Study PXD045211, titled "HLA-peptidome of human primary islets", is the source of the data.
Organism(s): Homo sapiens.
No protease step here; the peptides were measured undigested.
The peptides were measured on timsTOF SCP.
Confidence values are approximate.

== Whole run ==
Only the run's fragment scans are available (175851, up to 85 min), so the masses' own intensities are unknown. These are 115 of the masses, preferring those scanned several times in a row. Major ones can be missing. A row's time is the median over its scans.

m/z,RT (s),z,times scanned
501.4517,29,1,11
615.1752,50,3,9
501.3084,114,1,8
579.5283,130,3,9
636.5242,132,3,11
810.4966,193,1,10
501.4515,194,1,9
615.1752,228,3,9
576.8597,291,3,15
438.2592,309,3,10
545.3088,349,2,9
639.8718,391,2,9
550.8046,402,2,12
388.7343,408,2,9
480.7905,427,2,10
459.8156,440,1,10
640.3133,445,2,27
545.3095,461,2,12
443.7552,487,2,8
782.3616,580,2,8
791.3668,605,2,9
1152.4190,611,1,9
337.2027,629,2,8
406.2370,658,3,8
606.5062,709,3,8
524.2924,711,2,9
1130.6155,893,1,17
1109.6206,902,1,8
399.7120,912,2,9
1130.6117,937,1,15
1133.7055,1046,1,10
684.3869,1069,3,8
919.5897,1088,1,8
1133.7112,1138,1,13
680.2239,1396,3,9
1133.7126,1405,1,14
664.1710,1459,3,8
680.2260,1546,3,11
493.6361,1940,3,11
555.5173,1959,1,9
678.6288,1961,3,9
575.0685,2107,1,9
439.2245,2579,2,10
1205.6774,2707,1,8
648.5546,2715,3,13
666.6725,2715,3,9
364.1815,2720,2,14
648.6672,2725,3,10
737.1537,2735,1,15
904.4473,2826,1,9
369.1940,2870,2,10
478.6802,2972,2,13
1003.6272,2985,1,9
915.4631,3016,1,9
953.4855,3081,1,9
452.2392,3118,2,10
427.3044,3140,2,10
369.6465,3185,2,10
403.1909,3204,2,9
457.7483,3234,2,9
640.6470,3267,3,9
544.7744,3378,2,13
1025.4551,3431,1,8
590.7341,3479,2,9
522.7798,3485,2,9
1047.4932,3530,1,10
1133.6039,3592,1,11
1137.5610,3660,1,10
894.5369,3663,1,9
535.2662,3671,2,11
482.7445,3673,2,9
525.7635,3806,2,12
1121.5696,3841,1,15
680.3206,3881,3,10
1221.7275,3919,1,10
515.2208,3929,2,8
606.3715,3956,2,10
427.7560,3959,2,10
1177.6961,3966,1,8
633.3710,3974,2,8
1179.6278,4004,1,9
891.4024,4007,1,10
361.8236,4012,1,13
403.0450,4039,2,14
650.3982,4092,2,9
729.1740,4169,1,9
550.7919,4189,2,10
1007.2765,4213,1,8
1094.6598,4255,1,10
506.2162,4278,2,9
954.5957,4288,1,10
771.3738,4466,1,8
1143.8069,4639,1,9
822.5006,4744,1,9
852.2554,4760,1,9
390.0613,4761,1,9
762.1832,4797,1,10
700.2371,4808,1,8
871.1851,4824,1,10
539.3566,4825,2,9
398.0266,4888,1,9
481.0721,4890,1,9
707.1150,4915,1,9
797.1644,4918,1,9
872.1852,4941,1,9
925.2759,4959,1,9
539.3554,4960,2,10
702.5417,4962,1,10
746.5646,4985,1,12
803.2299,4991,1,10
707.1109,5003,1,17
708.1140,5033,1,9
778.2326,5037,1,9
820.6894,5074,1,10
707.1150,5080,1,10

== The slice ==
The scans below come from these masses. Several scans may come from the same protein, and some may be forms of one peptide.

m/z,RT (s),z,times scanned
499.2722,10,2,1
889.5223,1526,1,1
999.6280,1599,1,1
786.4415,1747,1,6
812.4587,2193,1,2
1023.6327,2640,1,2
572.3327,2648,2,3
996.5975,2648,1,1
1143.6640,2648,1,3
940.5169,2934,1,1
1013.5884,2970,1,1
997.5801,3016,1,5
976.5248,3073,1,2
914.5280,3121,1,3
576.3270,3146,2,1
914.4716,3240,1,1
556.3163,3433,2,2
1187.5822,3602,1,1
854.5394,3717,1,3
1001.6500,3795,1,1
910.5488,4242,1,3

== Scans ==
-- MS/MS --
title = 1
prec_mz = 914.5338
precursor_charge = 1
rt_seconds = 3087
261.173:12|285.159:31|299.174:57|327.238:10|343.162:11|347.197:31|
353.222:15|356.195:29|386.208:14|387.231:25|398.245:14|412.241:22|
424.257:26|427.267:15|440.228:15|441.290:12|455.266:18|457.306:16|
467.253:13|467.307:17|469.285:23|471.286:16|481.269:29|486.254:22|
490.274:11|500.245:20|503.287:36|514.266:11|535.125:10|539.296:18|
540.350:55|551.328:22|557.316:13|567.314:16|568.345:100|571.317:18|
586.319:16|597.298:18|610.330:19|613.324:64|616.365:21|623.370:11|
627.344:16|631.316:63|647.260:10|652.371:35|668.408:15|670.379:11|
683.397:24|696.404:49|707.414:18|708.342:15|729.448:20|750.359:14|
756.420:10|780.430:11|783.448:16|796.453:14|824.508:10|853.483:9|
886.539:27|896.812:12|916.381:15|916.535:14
Fragment matches:
568.35,b6
299.17,b3
540.35,a6
696.40,b7
503.29,y5
347.20,y3
285.16,int GVQ
469.29,b5
551.33,b6-NH3
486.25,y5-NH3
412.24,b4
616.37,y6
729.45,y7
783.45,b8
668.41,a7
398.25,int LGVQ
441.29,a5
Best match: GQLLGVQSI
Conf.: 95%
Source protein: Copper-transporting ATPase 2 (ATP7B, P35670)

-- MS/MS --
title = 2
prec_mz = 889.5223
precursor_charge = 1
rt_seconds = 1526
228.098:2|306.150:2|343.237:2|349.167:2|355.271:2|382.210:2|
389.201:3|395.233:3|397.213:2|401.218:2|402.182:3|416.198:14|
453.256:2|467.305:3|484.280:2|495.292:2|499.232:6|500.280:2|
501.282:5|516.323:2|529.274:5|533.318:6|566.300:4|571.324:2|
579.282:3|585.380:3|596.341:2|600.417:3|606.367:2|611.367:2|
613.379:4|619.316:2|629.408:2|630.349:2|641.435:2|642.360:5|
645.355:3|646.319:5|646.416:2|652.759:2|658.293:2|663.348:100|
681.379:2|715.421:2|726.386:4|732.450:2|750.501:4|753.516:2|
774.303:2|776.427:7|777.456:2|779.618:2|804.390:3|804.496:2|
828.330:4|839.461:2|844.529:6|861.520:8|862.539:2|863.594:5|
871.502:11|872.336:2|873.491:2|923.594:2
Fragment matches:
663.35,y6
416.20,int PNGF
871.50,parent-H2O
776.43,y7
642.36,b6
646.32,y6-NH3
566.30,y5
726.39,b7-NH3
467.31,a5
395.23,y3
495.29,b5
306.15,int GFT
382.21,int LPNG
Best match: LLPNGFTK
Conf.: 99%
Source protein: Box C/D snoRNA protein 1 (ZNHIT6, Q9NWK9)

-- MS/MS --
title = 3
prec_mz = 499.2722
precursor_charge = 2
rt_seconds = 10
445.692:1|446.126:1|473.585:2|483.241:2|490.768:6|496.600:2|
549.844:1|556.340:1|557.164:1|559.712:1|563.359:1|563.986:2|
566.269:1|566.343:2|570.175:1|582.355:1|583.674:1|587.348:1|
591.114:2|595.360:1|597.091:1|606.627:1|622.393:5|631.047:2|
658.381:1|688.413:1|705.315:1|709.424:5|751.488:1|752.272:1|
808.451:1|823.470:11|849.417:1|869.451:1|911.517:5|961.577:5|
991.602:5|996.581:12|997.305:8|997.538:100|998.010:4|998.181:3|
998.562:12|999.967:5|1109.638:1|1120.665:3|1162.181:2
Fragment matches:
997.54,parent
823.47,y7
490.77,parent-NH3^2
709.42,y6
622.39,y5
705.32,b7-H2O
Best match: SSNSYAIKK
Conf.: 90%
Source protein: Small ribosomal subunit protein uS7 (RPS5, P46782)

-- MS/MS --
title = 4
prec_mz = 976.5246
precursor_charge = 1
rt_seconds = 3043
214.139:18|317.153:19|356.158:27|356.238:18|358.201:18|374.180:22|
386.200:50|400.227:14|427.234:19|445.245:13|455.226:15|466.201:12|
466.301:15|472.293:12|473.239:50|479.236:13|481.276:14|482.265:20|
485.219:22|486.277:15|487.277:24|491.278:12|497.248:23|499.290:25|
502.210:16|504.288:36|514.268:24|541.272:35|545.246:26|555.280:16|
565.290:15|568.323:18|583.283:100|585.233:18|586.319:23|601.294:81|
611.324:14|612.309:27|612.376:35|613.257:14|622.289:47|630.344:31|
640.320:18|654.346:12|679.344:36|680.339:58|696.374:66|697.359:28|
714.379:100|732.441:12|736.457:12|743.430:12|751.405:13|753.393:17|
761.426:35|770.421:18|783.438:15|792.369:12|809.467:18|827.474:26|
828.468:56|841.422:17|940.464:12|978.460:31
Fragment matches:
583.28,b6-H2O
714.38,b7
601.29,b6
696.37,b7-H2O
473.24,b5
386.20,int QTGV
504.29,y4
761.43,y7
697.36,b7-NH3
356.16,b4-H2O
827.47,b8
487.28,y4-NH3
586.32,y5-NH3
374.18,b4
317.15,b3
809.47,b8-H2O
486.28,y4-H2O
455.23,b5-H2O
445.25,a5
743.43,y7-H2O
Best match: SQTGVQILM
Conf.: 99%
Source protein: Box C/D snoRNA protein 1 (ZNHIT6, Q9NWK9)

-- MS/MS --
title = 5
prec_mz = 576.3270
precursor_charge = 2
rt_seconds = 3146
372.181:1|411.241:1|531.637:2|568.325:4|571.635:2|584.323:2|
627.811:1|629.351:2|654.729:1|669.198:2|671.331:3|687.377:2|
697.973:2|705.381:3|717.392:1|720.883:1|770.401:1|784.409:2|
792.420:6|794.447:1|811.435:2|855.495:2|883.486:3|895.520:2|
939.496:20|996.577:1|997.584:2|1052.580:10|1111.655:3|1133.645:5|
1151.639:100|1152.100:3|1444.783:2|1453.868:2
Fragment matches:
1151.64,parent
939.50,y7
1052.58,y8
792.42,y6
568.33,y4
883.49,b7
705.38,y5
584.32,b5
855.50,a7
770.40,b6
996.58,b8
Best match: VLFSHWLLH
Conf.: 99%
Source protein: JNK1/MAPK8-associated membrane protein (JKAMP, Q9P055)

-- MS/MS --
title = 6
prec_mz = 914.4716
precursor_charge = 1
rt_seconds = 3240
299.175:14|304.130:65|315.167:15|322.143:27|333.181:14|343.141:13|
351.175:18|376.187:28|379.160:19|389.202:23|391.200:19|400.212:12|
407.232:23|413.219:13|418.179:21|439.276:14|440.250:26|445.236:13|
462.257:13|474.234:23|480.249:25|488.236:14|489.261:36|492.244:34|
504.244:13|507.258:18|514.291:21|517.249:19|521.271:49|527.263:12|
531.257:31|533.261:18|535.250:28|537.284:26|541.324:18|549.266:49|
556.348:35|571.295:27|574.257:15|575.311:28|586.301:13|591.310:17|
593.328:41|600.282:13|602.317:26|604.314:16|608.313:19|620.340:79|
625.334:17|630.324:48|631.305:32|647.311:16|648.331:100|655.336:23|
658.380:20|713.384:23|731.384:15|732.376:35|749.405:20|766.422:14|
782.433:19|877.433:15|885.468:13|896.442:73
Fragment matches:
648.33,b7
620.34,a7
896.44,parent-H2O
549.27,b6
521.27,a6
630.32,b7-H2O
593.33,y6
492.24,b5
531.26,b6-H2O
575.31,y6-H2O
322.14,b3
480.25,y5
474.23,b5-H2O
749.41,b8
391.20,int YIGG
315.17,int GGVT
731.38,b8-H2O
Best match: GTYIGGVTF
Conf.: 99%
Source protein: NAD(P) transhydrogenase, mitochondrial (NNT, Q13423)

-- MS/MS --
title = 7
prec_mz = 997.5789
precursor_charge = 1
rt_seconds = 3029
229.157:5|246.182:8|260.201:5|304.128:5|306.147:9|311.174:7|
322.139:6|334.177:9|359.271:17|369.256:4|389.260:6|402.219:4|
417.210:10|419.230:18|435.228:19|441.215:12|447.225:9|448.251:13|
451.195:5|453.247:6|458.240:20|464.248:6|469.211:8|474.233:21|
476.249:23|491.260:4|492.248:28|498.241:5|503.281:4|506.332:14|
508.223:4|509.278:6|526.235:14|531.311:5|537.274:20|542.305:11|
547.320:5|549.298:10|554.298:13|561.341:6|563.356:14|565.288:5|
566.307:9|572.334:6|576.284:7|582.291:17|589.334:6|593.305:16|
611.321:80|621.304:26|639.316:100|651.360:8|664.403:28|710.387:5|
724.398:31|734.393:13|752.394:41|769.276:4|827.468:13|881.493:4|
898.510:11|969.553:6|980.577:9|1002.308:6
Fragment matches:
639.32,b6
611.32,a6
752.39,b7
724.40,a7
492.25,b5
664.40,y6
621.30,b6-H2O
474.23,b5-H2O
435.23,b4
419.23,int TGFI
359.27,y3
506.33,y4
563.36,y5
827.47,y7
734.39,b7-H2O
417.21,b4-H2O
306.15,int TGF
334.18,b3
469.21,int YTGF
246.18,y2
322.14,int YTG
464.25,a5
389.26,int FIK
304.13,int YTG-H2O
Best match: GIYTGFIKV
Conf.: 99%
Source protein: Ras association domain-containing protein 3 (RASSF3, Q86WH2)

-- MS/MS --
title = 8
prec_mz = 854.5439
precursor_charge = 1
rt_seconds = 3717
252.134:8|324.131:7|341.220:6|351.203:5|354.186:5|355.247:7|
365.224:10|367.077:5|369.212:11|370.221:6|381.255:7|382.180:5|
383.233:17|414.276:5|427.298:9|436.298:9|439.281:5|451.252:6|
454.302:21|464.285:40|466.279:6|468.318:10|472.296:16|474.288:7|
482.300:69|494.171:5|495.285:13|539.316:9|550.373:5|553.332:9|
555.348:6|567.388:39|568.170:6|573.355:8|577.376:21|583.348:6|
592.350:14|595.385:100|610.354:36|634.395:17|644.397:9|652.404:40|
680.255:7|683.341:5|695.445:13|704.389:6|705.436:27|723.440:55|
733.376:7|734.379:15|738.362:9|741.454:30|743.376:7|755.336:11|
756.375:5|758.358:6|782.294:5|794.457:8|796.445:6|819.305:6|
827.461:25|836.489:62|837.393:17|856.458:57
Fragment matches:
595.39,b6
482.30,b5
723.44,b8
464.29,b5-H2O
652.40,b7
567.39,a6
741.45,y8
705.44,b8-H2O
454.30,a5
577.38,b6-H2O
634.40,b7-H2O
383.23,b4
695.45,a8
369.21,int PATV
365.22,b4-H2O
644.40,y7
539.32,int PATVLG
573.36,y6
341.22,int VLGA
370.22,int PATV+i
555.35,y6-H2O
Best match: LPATVLGAL
Conf.: 95%
Source protein: T-cell leukemia translocation-altered gene protein (TCTA, P57738)

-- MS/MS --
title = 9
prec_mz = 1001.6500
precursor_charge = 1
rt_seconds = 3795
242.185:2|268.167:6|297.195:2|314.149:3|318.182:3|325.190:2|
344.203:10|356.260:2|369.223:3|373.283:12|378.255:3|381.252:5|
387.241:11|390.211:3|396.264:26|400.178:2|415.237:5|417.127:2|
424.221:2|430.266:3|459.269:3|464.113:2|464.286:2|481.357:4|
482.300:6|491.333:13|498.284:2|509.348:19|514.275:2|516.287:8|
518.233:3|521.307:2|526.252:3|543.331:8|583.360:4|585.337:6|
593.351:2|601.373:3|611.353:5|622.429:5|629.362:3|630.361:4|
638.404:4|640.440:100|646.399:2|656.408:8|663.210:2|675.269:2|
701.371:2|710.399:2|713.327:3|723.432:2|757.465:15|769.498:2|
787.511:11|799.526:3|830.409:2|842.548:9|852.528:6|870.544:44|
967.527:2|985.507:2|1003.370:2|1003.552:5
Fragment matches:
640.44,y6
870.54,b8
396.26,int PGIK
509.35,int PGIKL
757.47,b7
373.28,y3
787.51,y7
842.55,a8
516.29,b5
852.53,b8-H2O
268.17,int PGI
611.35,b6-H2O
415.24,int FPGI
601.37,a6
459.27,b4
629.36,b6
498.28,b5-H2O
242.19,int IK
Best match: ITFPGIKLI
Conf.: 99%
Source protein: Large neutral amino acids transporter small subunit 3 (SLC43A1, O75387)

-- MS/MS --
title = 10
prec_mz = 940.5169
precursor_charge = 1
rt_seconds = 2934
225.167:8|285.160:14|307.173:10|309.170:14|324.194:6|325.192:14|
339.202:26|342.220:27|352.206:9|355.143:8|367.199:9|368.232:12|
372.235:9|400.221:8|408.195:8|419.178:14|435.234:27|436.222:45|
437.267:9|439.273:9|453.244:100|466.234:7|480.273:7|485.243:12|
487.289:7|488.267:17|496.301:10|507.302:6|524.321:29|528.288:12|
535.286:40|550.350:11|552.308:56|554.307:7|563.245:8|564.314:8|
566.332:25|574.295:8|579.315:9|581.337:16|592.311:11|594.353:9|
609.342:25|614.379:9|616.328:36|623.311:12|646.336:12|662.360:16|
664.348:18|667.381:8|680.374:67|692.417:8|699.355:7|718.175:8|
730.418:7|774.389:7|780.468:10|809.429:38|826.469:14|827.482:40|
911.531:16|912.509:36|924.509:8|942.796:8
Fragment matches:
453.24,b4
680.37,b7
552.31,b5
436.22,b4-NH3
535.29,b5-NH3
809.43,b8
616.33,y6
524.32,a5
435.23,b4-H2O
339.20,int PLQ
566.33,int PLQVGA
609.34,b6
488.27,y5
662.36,b7-H2O
581.34,a6
285.16,int QVG
826.47,y8
325.19,b3
592.31,b6-NH3
Best match: NPLQVGAEL
Conf.: 99%
Source protein: Myc-associated zinc finger protein (MAZ, P56270)

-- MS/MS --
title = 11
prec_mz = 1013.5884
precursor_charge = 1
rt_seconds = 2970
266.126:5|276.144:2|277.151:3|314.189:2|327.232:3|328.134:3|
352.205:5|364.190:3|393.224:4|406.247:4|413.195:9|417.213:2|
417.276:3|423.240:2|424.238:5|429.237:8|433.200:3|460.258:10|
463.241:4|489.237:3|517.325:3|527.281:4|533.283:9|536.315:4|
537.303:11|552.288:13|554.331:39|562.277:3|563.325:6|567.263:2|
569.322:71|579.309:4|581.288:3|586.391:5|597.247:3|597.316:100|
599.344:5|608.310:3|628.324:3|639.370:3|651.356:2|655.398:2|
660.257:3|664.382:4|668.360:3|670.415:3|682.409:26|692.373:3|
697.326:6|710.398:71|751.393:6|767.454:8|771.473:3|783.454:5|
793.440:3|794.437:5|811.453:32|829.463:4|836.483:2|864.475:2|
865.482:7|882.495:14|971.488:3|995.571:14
Fragment matches:
597.32,b5
569.32,a5
710.40,b6
554.33,y5
811.45,b7
682.41,y6
995.57,parent-H2O
882.50,b8
460.26,b4
413.20,int FQH
865.48,b8-NH3
352.21,int HIT
794.44,b7-NH3
783.45,a7
266.13,int QH
664.38,y6-H2O
829.46,y7
579.31,b5-H2O
536.32,y5-H2O
793.44,b7-H2O
417.28,y4
692.37,b6-H2O
423.24,int HITA
864.48,b8-H2O
Best match: ALFQHITAL
Conf.: 99%
Source protein: JNK1/MAPK8-associated membrane protein (JKAMP, Q9P055)

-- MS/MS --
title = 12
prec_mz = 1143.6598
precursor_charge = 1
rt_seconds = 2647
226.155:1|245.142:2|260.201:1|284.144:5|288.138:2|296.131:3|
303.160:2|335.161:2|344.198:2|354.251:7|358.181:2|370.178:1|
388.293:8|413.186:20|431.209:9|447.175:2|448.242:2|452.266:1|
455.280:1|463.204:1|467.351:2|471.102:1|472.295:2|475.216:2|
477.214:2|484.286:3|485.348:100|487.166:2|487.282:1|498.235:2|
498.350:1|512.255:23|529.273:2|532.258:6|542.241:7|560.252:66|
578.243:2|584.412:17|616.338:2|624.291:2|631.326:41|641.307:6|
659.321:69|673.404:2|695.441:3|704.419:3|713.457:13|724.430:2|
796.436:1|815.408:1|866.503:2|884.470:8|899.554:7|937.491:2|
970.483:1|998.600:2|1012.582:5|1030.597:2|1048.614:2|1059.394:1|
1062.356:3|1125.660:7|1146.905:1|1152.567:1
Fragment matches:
485.35,y4
659.32,b5
560.25,b4
631.33,a5
512.26,int PWEV
413.19,int PWE
584.41,y5
713.46,y6
431.21,b3
884.47,b7
388.29,y3
542.24,b4-H2O
1125.66,parent-H2O
354.25,int PKK
641.31,b5-H2O
532.26,a4
284.14,int PW
695.44,y6-H2O
226.16,int PK
260.20,y2
Best match: FPWEVPKKL
Conf.: 99%
Source protein: S-adenosylmethionine synthase isoform type-2 (MAT2A, P31153)

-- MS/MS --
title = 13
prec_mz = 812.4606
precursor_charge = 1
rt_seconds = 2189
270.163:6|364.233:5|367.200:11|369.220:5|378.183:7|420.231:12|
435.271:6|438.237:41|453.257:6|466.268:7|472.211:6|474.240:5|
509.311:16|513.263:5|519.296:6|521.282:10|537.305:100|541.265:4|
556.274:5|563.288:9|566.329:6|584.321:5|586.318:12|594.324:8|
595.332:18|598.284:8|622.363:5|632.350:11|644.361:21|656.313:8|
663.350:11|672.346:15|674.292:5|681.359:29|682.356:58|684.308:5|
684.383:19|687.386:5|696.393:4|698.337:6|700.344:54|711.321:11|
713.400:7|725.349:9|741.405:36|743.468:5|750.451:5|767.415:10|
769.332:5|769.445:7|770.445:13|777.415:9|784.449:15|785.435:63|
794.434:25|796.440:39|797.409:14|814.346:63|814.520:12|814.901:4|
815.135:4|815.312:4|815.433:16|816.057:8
Fragment matches:
537.31,b6
438.24,b5
741.41,y8
681.36,b8
794.43,parent-H2O
644.36,y7
509.31,a6
420.23,b5-H2O
367.20,b4
663.35,b8-H2O
594.32,b7
466.27,int PPTAV
566.33,a7
519.30,b6-H2O
369.22,int PTAV
513.26,int PTAVGS
Best match: APPTAVGSL
Conf.: 99%
Source protein: Myc-associated zinc finger protein (MAZ, P56270)

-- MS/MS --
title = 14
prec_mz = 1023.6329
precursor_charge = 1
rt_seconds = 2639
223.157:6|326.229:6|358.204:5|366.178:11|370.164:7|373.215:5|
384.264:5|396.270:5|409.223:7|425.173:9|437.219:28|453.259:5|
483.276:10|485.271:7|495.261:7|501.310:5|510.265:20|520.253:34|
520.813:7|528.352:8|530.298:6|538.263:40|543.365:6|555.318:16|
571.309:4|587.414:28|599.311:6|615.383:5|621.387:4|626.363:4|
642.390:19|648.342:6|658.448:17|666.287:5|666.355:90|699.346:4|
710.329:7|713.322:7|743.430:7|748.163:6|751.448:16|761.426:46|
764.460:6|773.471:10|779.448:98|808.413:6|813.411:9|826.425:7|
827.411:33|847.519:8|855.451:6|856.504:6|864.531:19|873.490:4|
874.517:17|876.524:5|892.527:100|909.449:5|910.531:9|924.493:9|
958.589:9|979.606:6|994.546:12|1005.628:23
Fragment matches:
892.53,b8
779.45,b7
666.36,b6
761.43,b7-H2O
538.26,b5
520.25,b5-H2O
437.22,b4
587.41,y5
1005.63,parent-H2O
510.27,a5
864.53,a8
874.52,b8-H2O
658.45,y6
751.45,a7
366.18,b3
773.47,y7
409.22,a4
223.16,a2
648.34,b6-H2O
Best match: HLDATKLLL
Conf.: 99%
Source protein: Tetratricopeptide repeat protein 17 (TTC17, Q96AE7)

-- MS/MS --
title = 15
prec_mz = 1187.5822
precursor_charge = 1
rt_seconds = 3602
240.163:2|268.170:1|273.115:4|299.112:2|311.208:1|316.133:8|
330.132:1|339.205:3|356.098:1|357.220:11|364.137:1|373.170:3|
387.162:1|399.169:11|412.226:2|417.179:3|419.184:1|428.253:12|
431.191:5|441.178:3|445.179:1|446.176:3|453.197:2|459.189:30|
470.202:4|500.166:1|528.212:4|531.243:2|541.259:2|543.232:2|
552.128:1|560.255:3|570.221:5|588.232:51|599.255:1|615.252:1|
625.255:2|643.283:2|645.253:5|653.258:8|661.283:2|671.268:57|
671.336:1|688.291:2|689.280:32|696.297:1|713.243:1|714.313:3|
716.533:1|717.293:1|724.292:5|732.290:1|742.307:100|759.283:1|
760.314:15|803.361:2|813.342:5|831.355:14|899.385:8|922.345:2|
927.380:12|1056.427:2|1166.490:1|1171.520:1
Fragment matches:
742.31,b6-H2O
671.27,b5-H2O
588.23,b4
689.28,b5
459.19,b3
760.31,b6
831.36,b7
428.25,y5
399.17,int WET-H2O
316.13,int EW
431.19,a3
813.34,b7-H2O
417.18,int WET
373.17,int ETAA
339.21,y4-H2O
661.28,a5
803.36,a7
445.18,int EWE
268.17,int PAV
Best match: [+42.0106]-TEWETAAPAVA
Conf.: 99%
Source protein: Small ribosomal subunit protein uS7 (RPS5, P46782)

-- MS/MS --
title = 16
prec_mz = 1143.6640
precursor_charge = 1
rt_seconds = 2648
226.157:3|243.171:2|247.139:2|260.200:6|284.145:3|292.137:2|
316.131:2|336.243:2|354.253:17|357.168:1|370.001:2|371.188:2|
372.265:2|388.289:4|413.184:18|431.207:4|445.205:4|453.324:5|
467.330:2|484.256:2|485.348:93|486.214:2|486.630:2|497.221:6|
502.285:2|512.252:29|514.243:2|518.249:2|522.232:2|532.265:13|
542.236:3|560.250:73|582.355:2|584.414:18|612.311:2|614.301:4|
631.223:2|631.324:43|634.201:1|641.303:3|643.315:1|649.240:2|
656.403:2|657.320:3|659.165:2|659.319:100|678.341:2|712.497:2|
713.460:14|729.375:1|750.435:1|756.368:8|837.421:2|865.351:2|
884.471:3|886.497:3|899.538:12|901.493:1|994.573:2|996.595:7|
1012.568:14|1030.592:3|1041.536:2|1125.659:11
The same precursor as scan 12 and at about the same time. The peaks in common include scan 12's b4, b5, b7, y2, y3, y4, y5 and y6.
Fragment matches:
659.32,b5
485.35,y4
560.25,b4
631.32,a5
512.25,int PWEV
413.18,int PWE
584.41,y5
354.25,int PKK
713.46,y6
1012.57,b8
532.27,a4
899.54,y7
1125.66,parent-H2O
756.37,b6
996.60,y8
260.20,y2
453.32,int VPKK
388.29,y3
431.21,b3
284.15,int PW
542.24,b4-H2O
884.47,b7
641.30,b5-H2O
226.16,int PK
316.13,int WE
994.57,b8-H2O
467.33,y4-H2O
Best match: FPWEVPKKL
Conf.: 99%
Source protein: S-adenosylmethionine synthase isoform type-2 (MAT2A, P31153)

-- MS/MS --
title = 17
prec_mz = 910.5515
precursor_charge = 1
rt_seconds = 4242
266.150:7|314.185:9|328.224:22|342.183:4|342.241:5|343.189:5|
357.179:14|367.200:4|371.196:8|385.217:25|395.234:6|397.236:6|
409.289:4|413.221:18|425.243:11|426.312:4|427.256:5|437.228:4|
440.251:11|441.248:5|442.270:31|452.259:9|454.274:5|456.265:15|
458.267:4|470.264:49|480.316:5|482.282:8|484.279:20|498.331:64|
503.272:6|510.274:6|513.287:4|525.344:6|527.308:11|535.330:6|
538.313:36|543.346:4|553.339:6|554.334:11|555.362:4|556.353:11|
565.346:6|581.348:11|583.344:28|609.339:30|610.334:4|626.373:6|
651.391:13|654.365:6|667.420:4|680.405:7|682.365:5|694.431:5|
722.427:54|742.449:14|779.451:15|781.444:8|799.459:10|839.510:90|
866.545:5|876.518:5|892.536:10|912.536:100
Fragment matches:
839.51,y8
498.33,y5
722.43,b7
538.31,int PPFPV
609.34,b6
413.22,b4
779.45,b8
742.45,y7
651.39,int PPFPVL
581.35,a6
554.33,int PFPVL
892.54,parent-H2O
482.28,a5
266.15,b3
510.27,b5
441.25,int PFPV
694.43,a7
610.33,b6+i
342.18,int PPF
Best match: APPFPVLGL
Conf.: 99%
Source protein: Myc-associated zinc finger protein (MAZ, P56270)

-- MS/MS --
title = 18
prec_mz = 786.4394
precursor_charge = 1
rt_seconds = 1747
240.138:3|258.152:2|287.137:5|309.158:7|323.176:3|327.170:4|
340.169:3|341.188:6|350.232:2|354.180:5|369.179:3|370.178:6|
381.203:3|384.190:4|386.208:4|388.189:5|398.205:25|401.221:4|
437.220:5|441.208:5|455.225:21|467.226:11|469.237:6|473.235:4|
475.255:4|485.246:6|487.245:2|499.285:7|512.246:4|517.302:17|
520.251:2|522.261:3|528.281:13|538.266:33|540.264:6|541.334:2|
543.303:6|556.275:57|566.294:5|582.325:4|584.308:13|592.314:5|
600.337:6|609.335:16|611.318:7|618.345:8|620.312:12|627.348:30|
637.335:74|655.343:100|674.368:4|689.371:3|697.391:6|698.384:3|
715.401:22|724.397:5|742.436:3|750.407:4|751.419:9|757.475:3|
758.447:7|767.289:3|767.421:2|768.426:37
Fragment matches:
655.34,b7
637.34,b7-H2O
556.28,b6
768.43,parent-H2O
538.27,b6-H2O
627.35,a7
398.21,b4
715.40,y7
455.23,b5
517.30,y5
528.28,a6
584.31,int PTQGTV
618.35,y6
499.29,y5-H2O
309.16,int PTQ-H2O
697.39,y7-H2O
600.34,y6-H2O
287.14,int TQG
437.22,b5-H2O
388.19,int TQGT
327.17,int PTQ
384.19,int PTQG
386.21,int QGTV
698.38,y7-H2O+i
Best match: APTQGTVL
Conf.: 99%
Source protein: Large neutral amino acids transporter small subunit 3 (SLC43A1, O75387)

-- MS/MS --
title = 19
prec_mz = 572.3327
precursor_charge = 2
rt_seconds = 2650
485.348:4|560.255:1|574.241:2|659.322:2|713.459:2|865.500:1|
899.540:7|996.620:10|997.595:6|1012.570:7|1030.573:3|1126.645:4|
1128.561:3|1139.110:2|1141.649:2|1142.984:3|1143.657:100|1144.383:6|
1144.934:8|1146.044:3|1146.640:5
The same neutral mass as scan 12, at another charge and at about the same time. Recurring here: that scan's b4, b5, y4 and y6.
Fragment matches:
1143.66,parent
1012.57,b8
899.54,y7
485.35,y4
659.32,b5
713.46,y6
560.26,b4
Best match: FPWEVPKKL
Conf.: 99%
Source protein: S-adenosylmethionine synthase isoform type-2 (MAT2A, P31153)

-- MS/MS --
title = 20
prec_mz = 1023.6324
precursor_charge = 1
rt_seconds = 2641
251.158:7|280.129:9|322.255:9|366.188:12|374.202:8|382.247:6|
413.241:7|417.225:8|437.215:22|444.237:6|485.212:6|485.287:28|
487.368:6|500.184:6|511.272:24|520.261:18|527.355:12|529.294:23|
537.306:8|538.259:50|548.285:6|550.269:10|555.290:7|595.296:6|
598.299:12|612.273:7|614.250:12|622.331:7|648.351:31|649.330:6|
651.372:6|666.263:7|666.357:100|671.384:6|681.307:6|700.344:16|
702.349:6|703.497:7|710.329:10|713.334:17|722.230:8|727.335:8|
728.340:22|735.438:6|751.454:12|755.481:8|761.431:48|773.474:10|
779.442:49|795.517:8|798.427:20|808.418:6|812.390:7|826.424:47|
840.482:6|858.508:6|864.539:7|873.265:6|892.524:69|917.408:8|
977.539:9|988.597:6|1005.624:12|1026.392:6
The same precursor as scan 14 and at about the same time. Shared peaks include that scan's b4, b5, b6, b7, b8 and y7.
Fragment matches:
666.36,b6
892.52,b8
538.26,b5
779.44,b7
761.43,b7-H2O
648.35,b6-H2O
437.22,b4
520.26,b5-H2O
751.45,a7
1005.62,parent-H2O
773.47,y7
755.48,y7-H2O
864.54,a8
649.33,b6-NH3
Best match: HLDATKLLL
Conf.: 99%
Source protein: Tetratricopeptide repeat protein 17 (TTC17, Q96AE7)

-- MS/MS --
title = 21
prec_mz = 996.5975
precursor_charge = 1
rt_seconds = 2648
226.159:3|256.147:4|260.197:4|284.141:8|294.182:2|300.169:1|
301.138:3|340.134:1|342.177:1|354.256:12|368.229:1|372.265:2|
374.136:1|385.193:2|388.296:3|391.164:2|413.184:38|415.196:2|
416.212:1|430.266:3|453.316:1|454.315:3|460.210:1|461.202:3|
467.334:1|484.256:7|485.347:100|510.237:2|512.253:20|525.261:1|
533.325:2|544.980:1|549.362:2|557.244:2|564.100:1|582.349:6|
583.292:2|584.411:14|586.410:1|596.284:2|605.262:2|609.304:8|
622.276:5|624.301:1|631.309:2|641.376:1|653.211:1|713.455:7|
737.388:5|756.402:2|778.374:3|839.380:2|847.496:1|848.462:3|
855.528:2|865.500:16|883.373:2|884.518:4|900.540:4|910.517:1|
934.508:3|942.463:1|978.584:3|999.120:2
Compared with scan 19, the neutral mass is about 147.06 Da lighter. The peaks in common include that scan's y4 and y6. Moved by the same mass: that scan's b4 to 413.18 (b3 here), b5 to 512.25 (b4 here), b8 to 865.50 (b7 here).
Fragment matches:
485.35,y4
413.18,b3
512.25,b4
865.50,b7
584.41,y5
354.26,int PKK
609.30,b5
284.14,b2
484.26,a4
713.46,y6
737.39,b6
260.20,y2
256.15,a2
978.58,parent-H2O
388.30,y3
848.46,b7-NH3
226.16,int PK
385.19,a3
415.20,int WEV
847.50,b7-H2O
453.32,int VPKK
467.33,y4-H2O
Best match: PWEVPKKL
Conf.: 99%
Source protein: S-adenosylmethionine synthase isoform type-2 (MAT2A, P31153)

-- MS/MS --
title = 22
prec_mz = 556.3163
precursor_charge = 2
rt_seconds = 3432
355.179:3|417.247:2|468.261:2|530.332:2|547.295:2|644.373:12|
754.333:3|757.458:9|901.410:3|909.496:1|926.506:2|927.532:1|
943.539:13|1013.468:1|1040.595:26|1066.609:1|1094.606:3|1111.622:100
Fragment matches:
1111.62,parent
1040.60,y8
943.54,y7
644.37,y5
757.46,y6
355.18,b3
530.33,y4
468.26,b4
926.51,y7-NH3
417.25,y3
Best match: APWLNLREL
Conf.: 99%
Source protein: Monocyte to macrophage differentiation factor 2 (MMD2, Q8IY49) (or a close relative)

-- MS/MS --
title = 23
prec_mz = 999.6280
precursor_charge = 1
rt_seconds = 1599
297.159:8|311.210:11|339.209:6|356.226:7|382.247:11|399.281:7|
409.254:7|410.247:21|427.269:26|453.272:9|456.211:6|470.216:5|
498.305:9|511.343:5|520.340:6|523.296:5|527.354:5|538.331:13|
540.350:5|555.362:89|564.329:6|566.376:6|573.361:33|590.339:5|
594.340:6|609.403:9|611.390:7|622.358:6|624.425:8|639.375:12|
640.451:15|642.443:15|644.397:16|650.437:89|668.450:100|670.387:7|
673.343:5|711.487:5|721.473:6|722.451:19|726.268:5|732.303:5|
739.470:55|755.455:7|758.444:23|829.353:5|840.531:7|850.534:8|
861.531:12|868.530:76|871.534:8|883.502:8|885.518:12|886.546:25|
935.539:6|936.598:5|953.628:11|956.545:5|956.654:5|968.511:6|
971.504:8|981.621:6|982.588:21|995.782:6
Fragment matches:
668.45,b6
555.36,b5
650.44,b6-H2O
868.53,b8
739.47,b7
573.36,y5
427.27,b4
758.44,y7
410.25,b4-NH3
982.59,parent-NH3
722.45,b7-NH3
644.40,y6
640.45,a6
538.33,b5-NH3
871.53,y8
850.53,b8-H2O
356.23,b3
840.53,a8
409.25,b4-H2O
721.47,b7-H2O
981.62,parent-H2O
711.49,a7
Best match: KLNAKLAEL
Conf.: 99%
Source protein: S-adenosylmethionine synthase isoform type-2 (MAT2A, P31153)

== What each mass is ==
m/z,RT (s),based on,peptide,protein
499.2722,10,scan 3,SSNSYAIKK,RPS5
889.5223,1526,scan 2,LLPNGFTK,ZNHIT6
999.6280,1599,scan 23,KLNAKLAEL,MAT2A
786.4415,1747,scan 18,APTQGTVL,SLC43A1
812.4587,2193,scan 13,APPTAVGSL,MAZ
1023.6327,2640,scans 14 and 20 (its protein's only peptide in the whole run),HLDATKLLL,TTC17 (rests on one peptide)
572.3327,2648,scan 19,FPWEVPKKL,MAT2A
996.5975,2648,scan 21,PWEVPKKL,MAT2A
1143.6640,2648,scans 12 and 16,FPWEVPKKL,MAT2A
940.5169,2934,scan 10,NPLQVGAEL,MAZ
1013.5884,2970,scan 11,ALFQHITAL,JKAMP
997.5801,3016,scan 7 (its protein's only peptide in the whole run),GIYTGFIKV,RASSF3 (rests on one peptide)
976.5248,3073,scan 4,SQTGVQILM,ZNHIT6
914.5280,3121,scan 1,GQLLGVQSI,ATP7B
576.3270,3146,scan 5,VLFSHWLLH,JKAMP
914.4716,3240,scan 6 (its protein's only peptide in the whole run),GTYIGGVTF,NNT (rests on one peptide)
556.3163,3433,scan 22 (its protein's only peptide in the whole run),APWLNLREL,MMD2 (or a close relative) (rests on one peptide)
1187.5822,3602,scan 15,[+42.0106]-TEWETAAPAVA,RPS5
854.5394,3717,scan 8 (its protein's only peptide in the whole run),LPATVLGAL,TCTA (rests on one peptide)
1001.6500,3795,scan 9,ITFPGIKLI,SLC43A1
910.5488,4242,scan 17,APPFPVLGL,MAZ

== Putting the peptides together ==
- Scans 2 and 4: 2 peptides of Box C/D snoRNA protein 1 (ZNHIT6, Q9NWK9). These scans cover residues 322-329 and 397-405 of its 470 residues.
- Scans 3 and 15: 2 peptides of Small ribosomal subunit protein uS7 (RPS5, P46782). These scans cover residues 2-12 and 184-192 of its 204 residues.
- Scans 5 and 11: 2 peptides of JNK1/MAPK8-associated membrane protein (JKAMP, Q9P055). These scans cover residues 87-95 and 253-261 of its 311 residues.
- Scans 9 and 18: 2 peptides of Large neutral amino acids transporter small subunit 3 (SLC43A1, O75387). These scans cover residues 180-188 and 387-394 of its 559 residues.
- Scans 10, 13 and 17: 3 peptides of Myc-associated zinc finger protein (MAZ, P56270). These scans cover residues 11-19, 40-48 and 451-459 of its 477 residues.
- Scans 12, 16, 19, 21 and 23: 3 peptides of S-adenosylmethionine synthase isoform type-2 (MAT2A, P31153). These scans cover residues 159-167 and 385-393 of its 395 residues.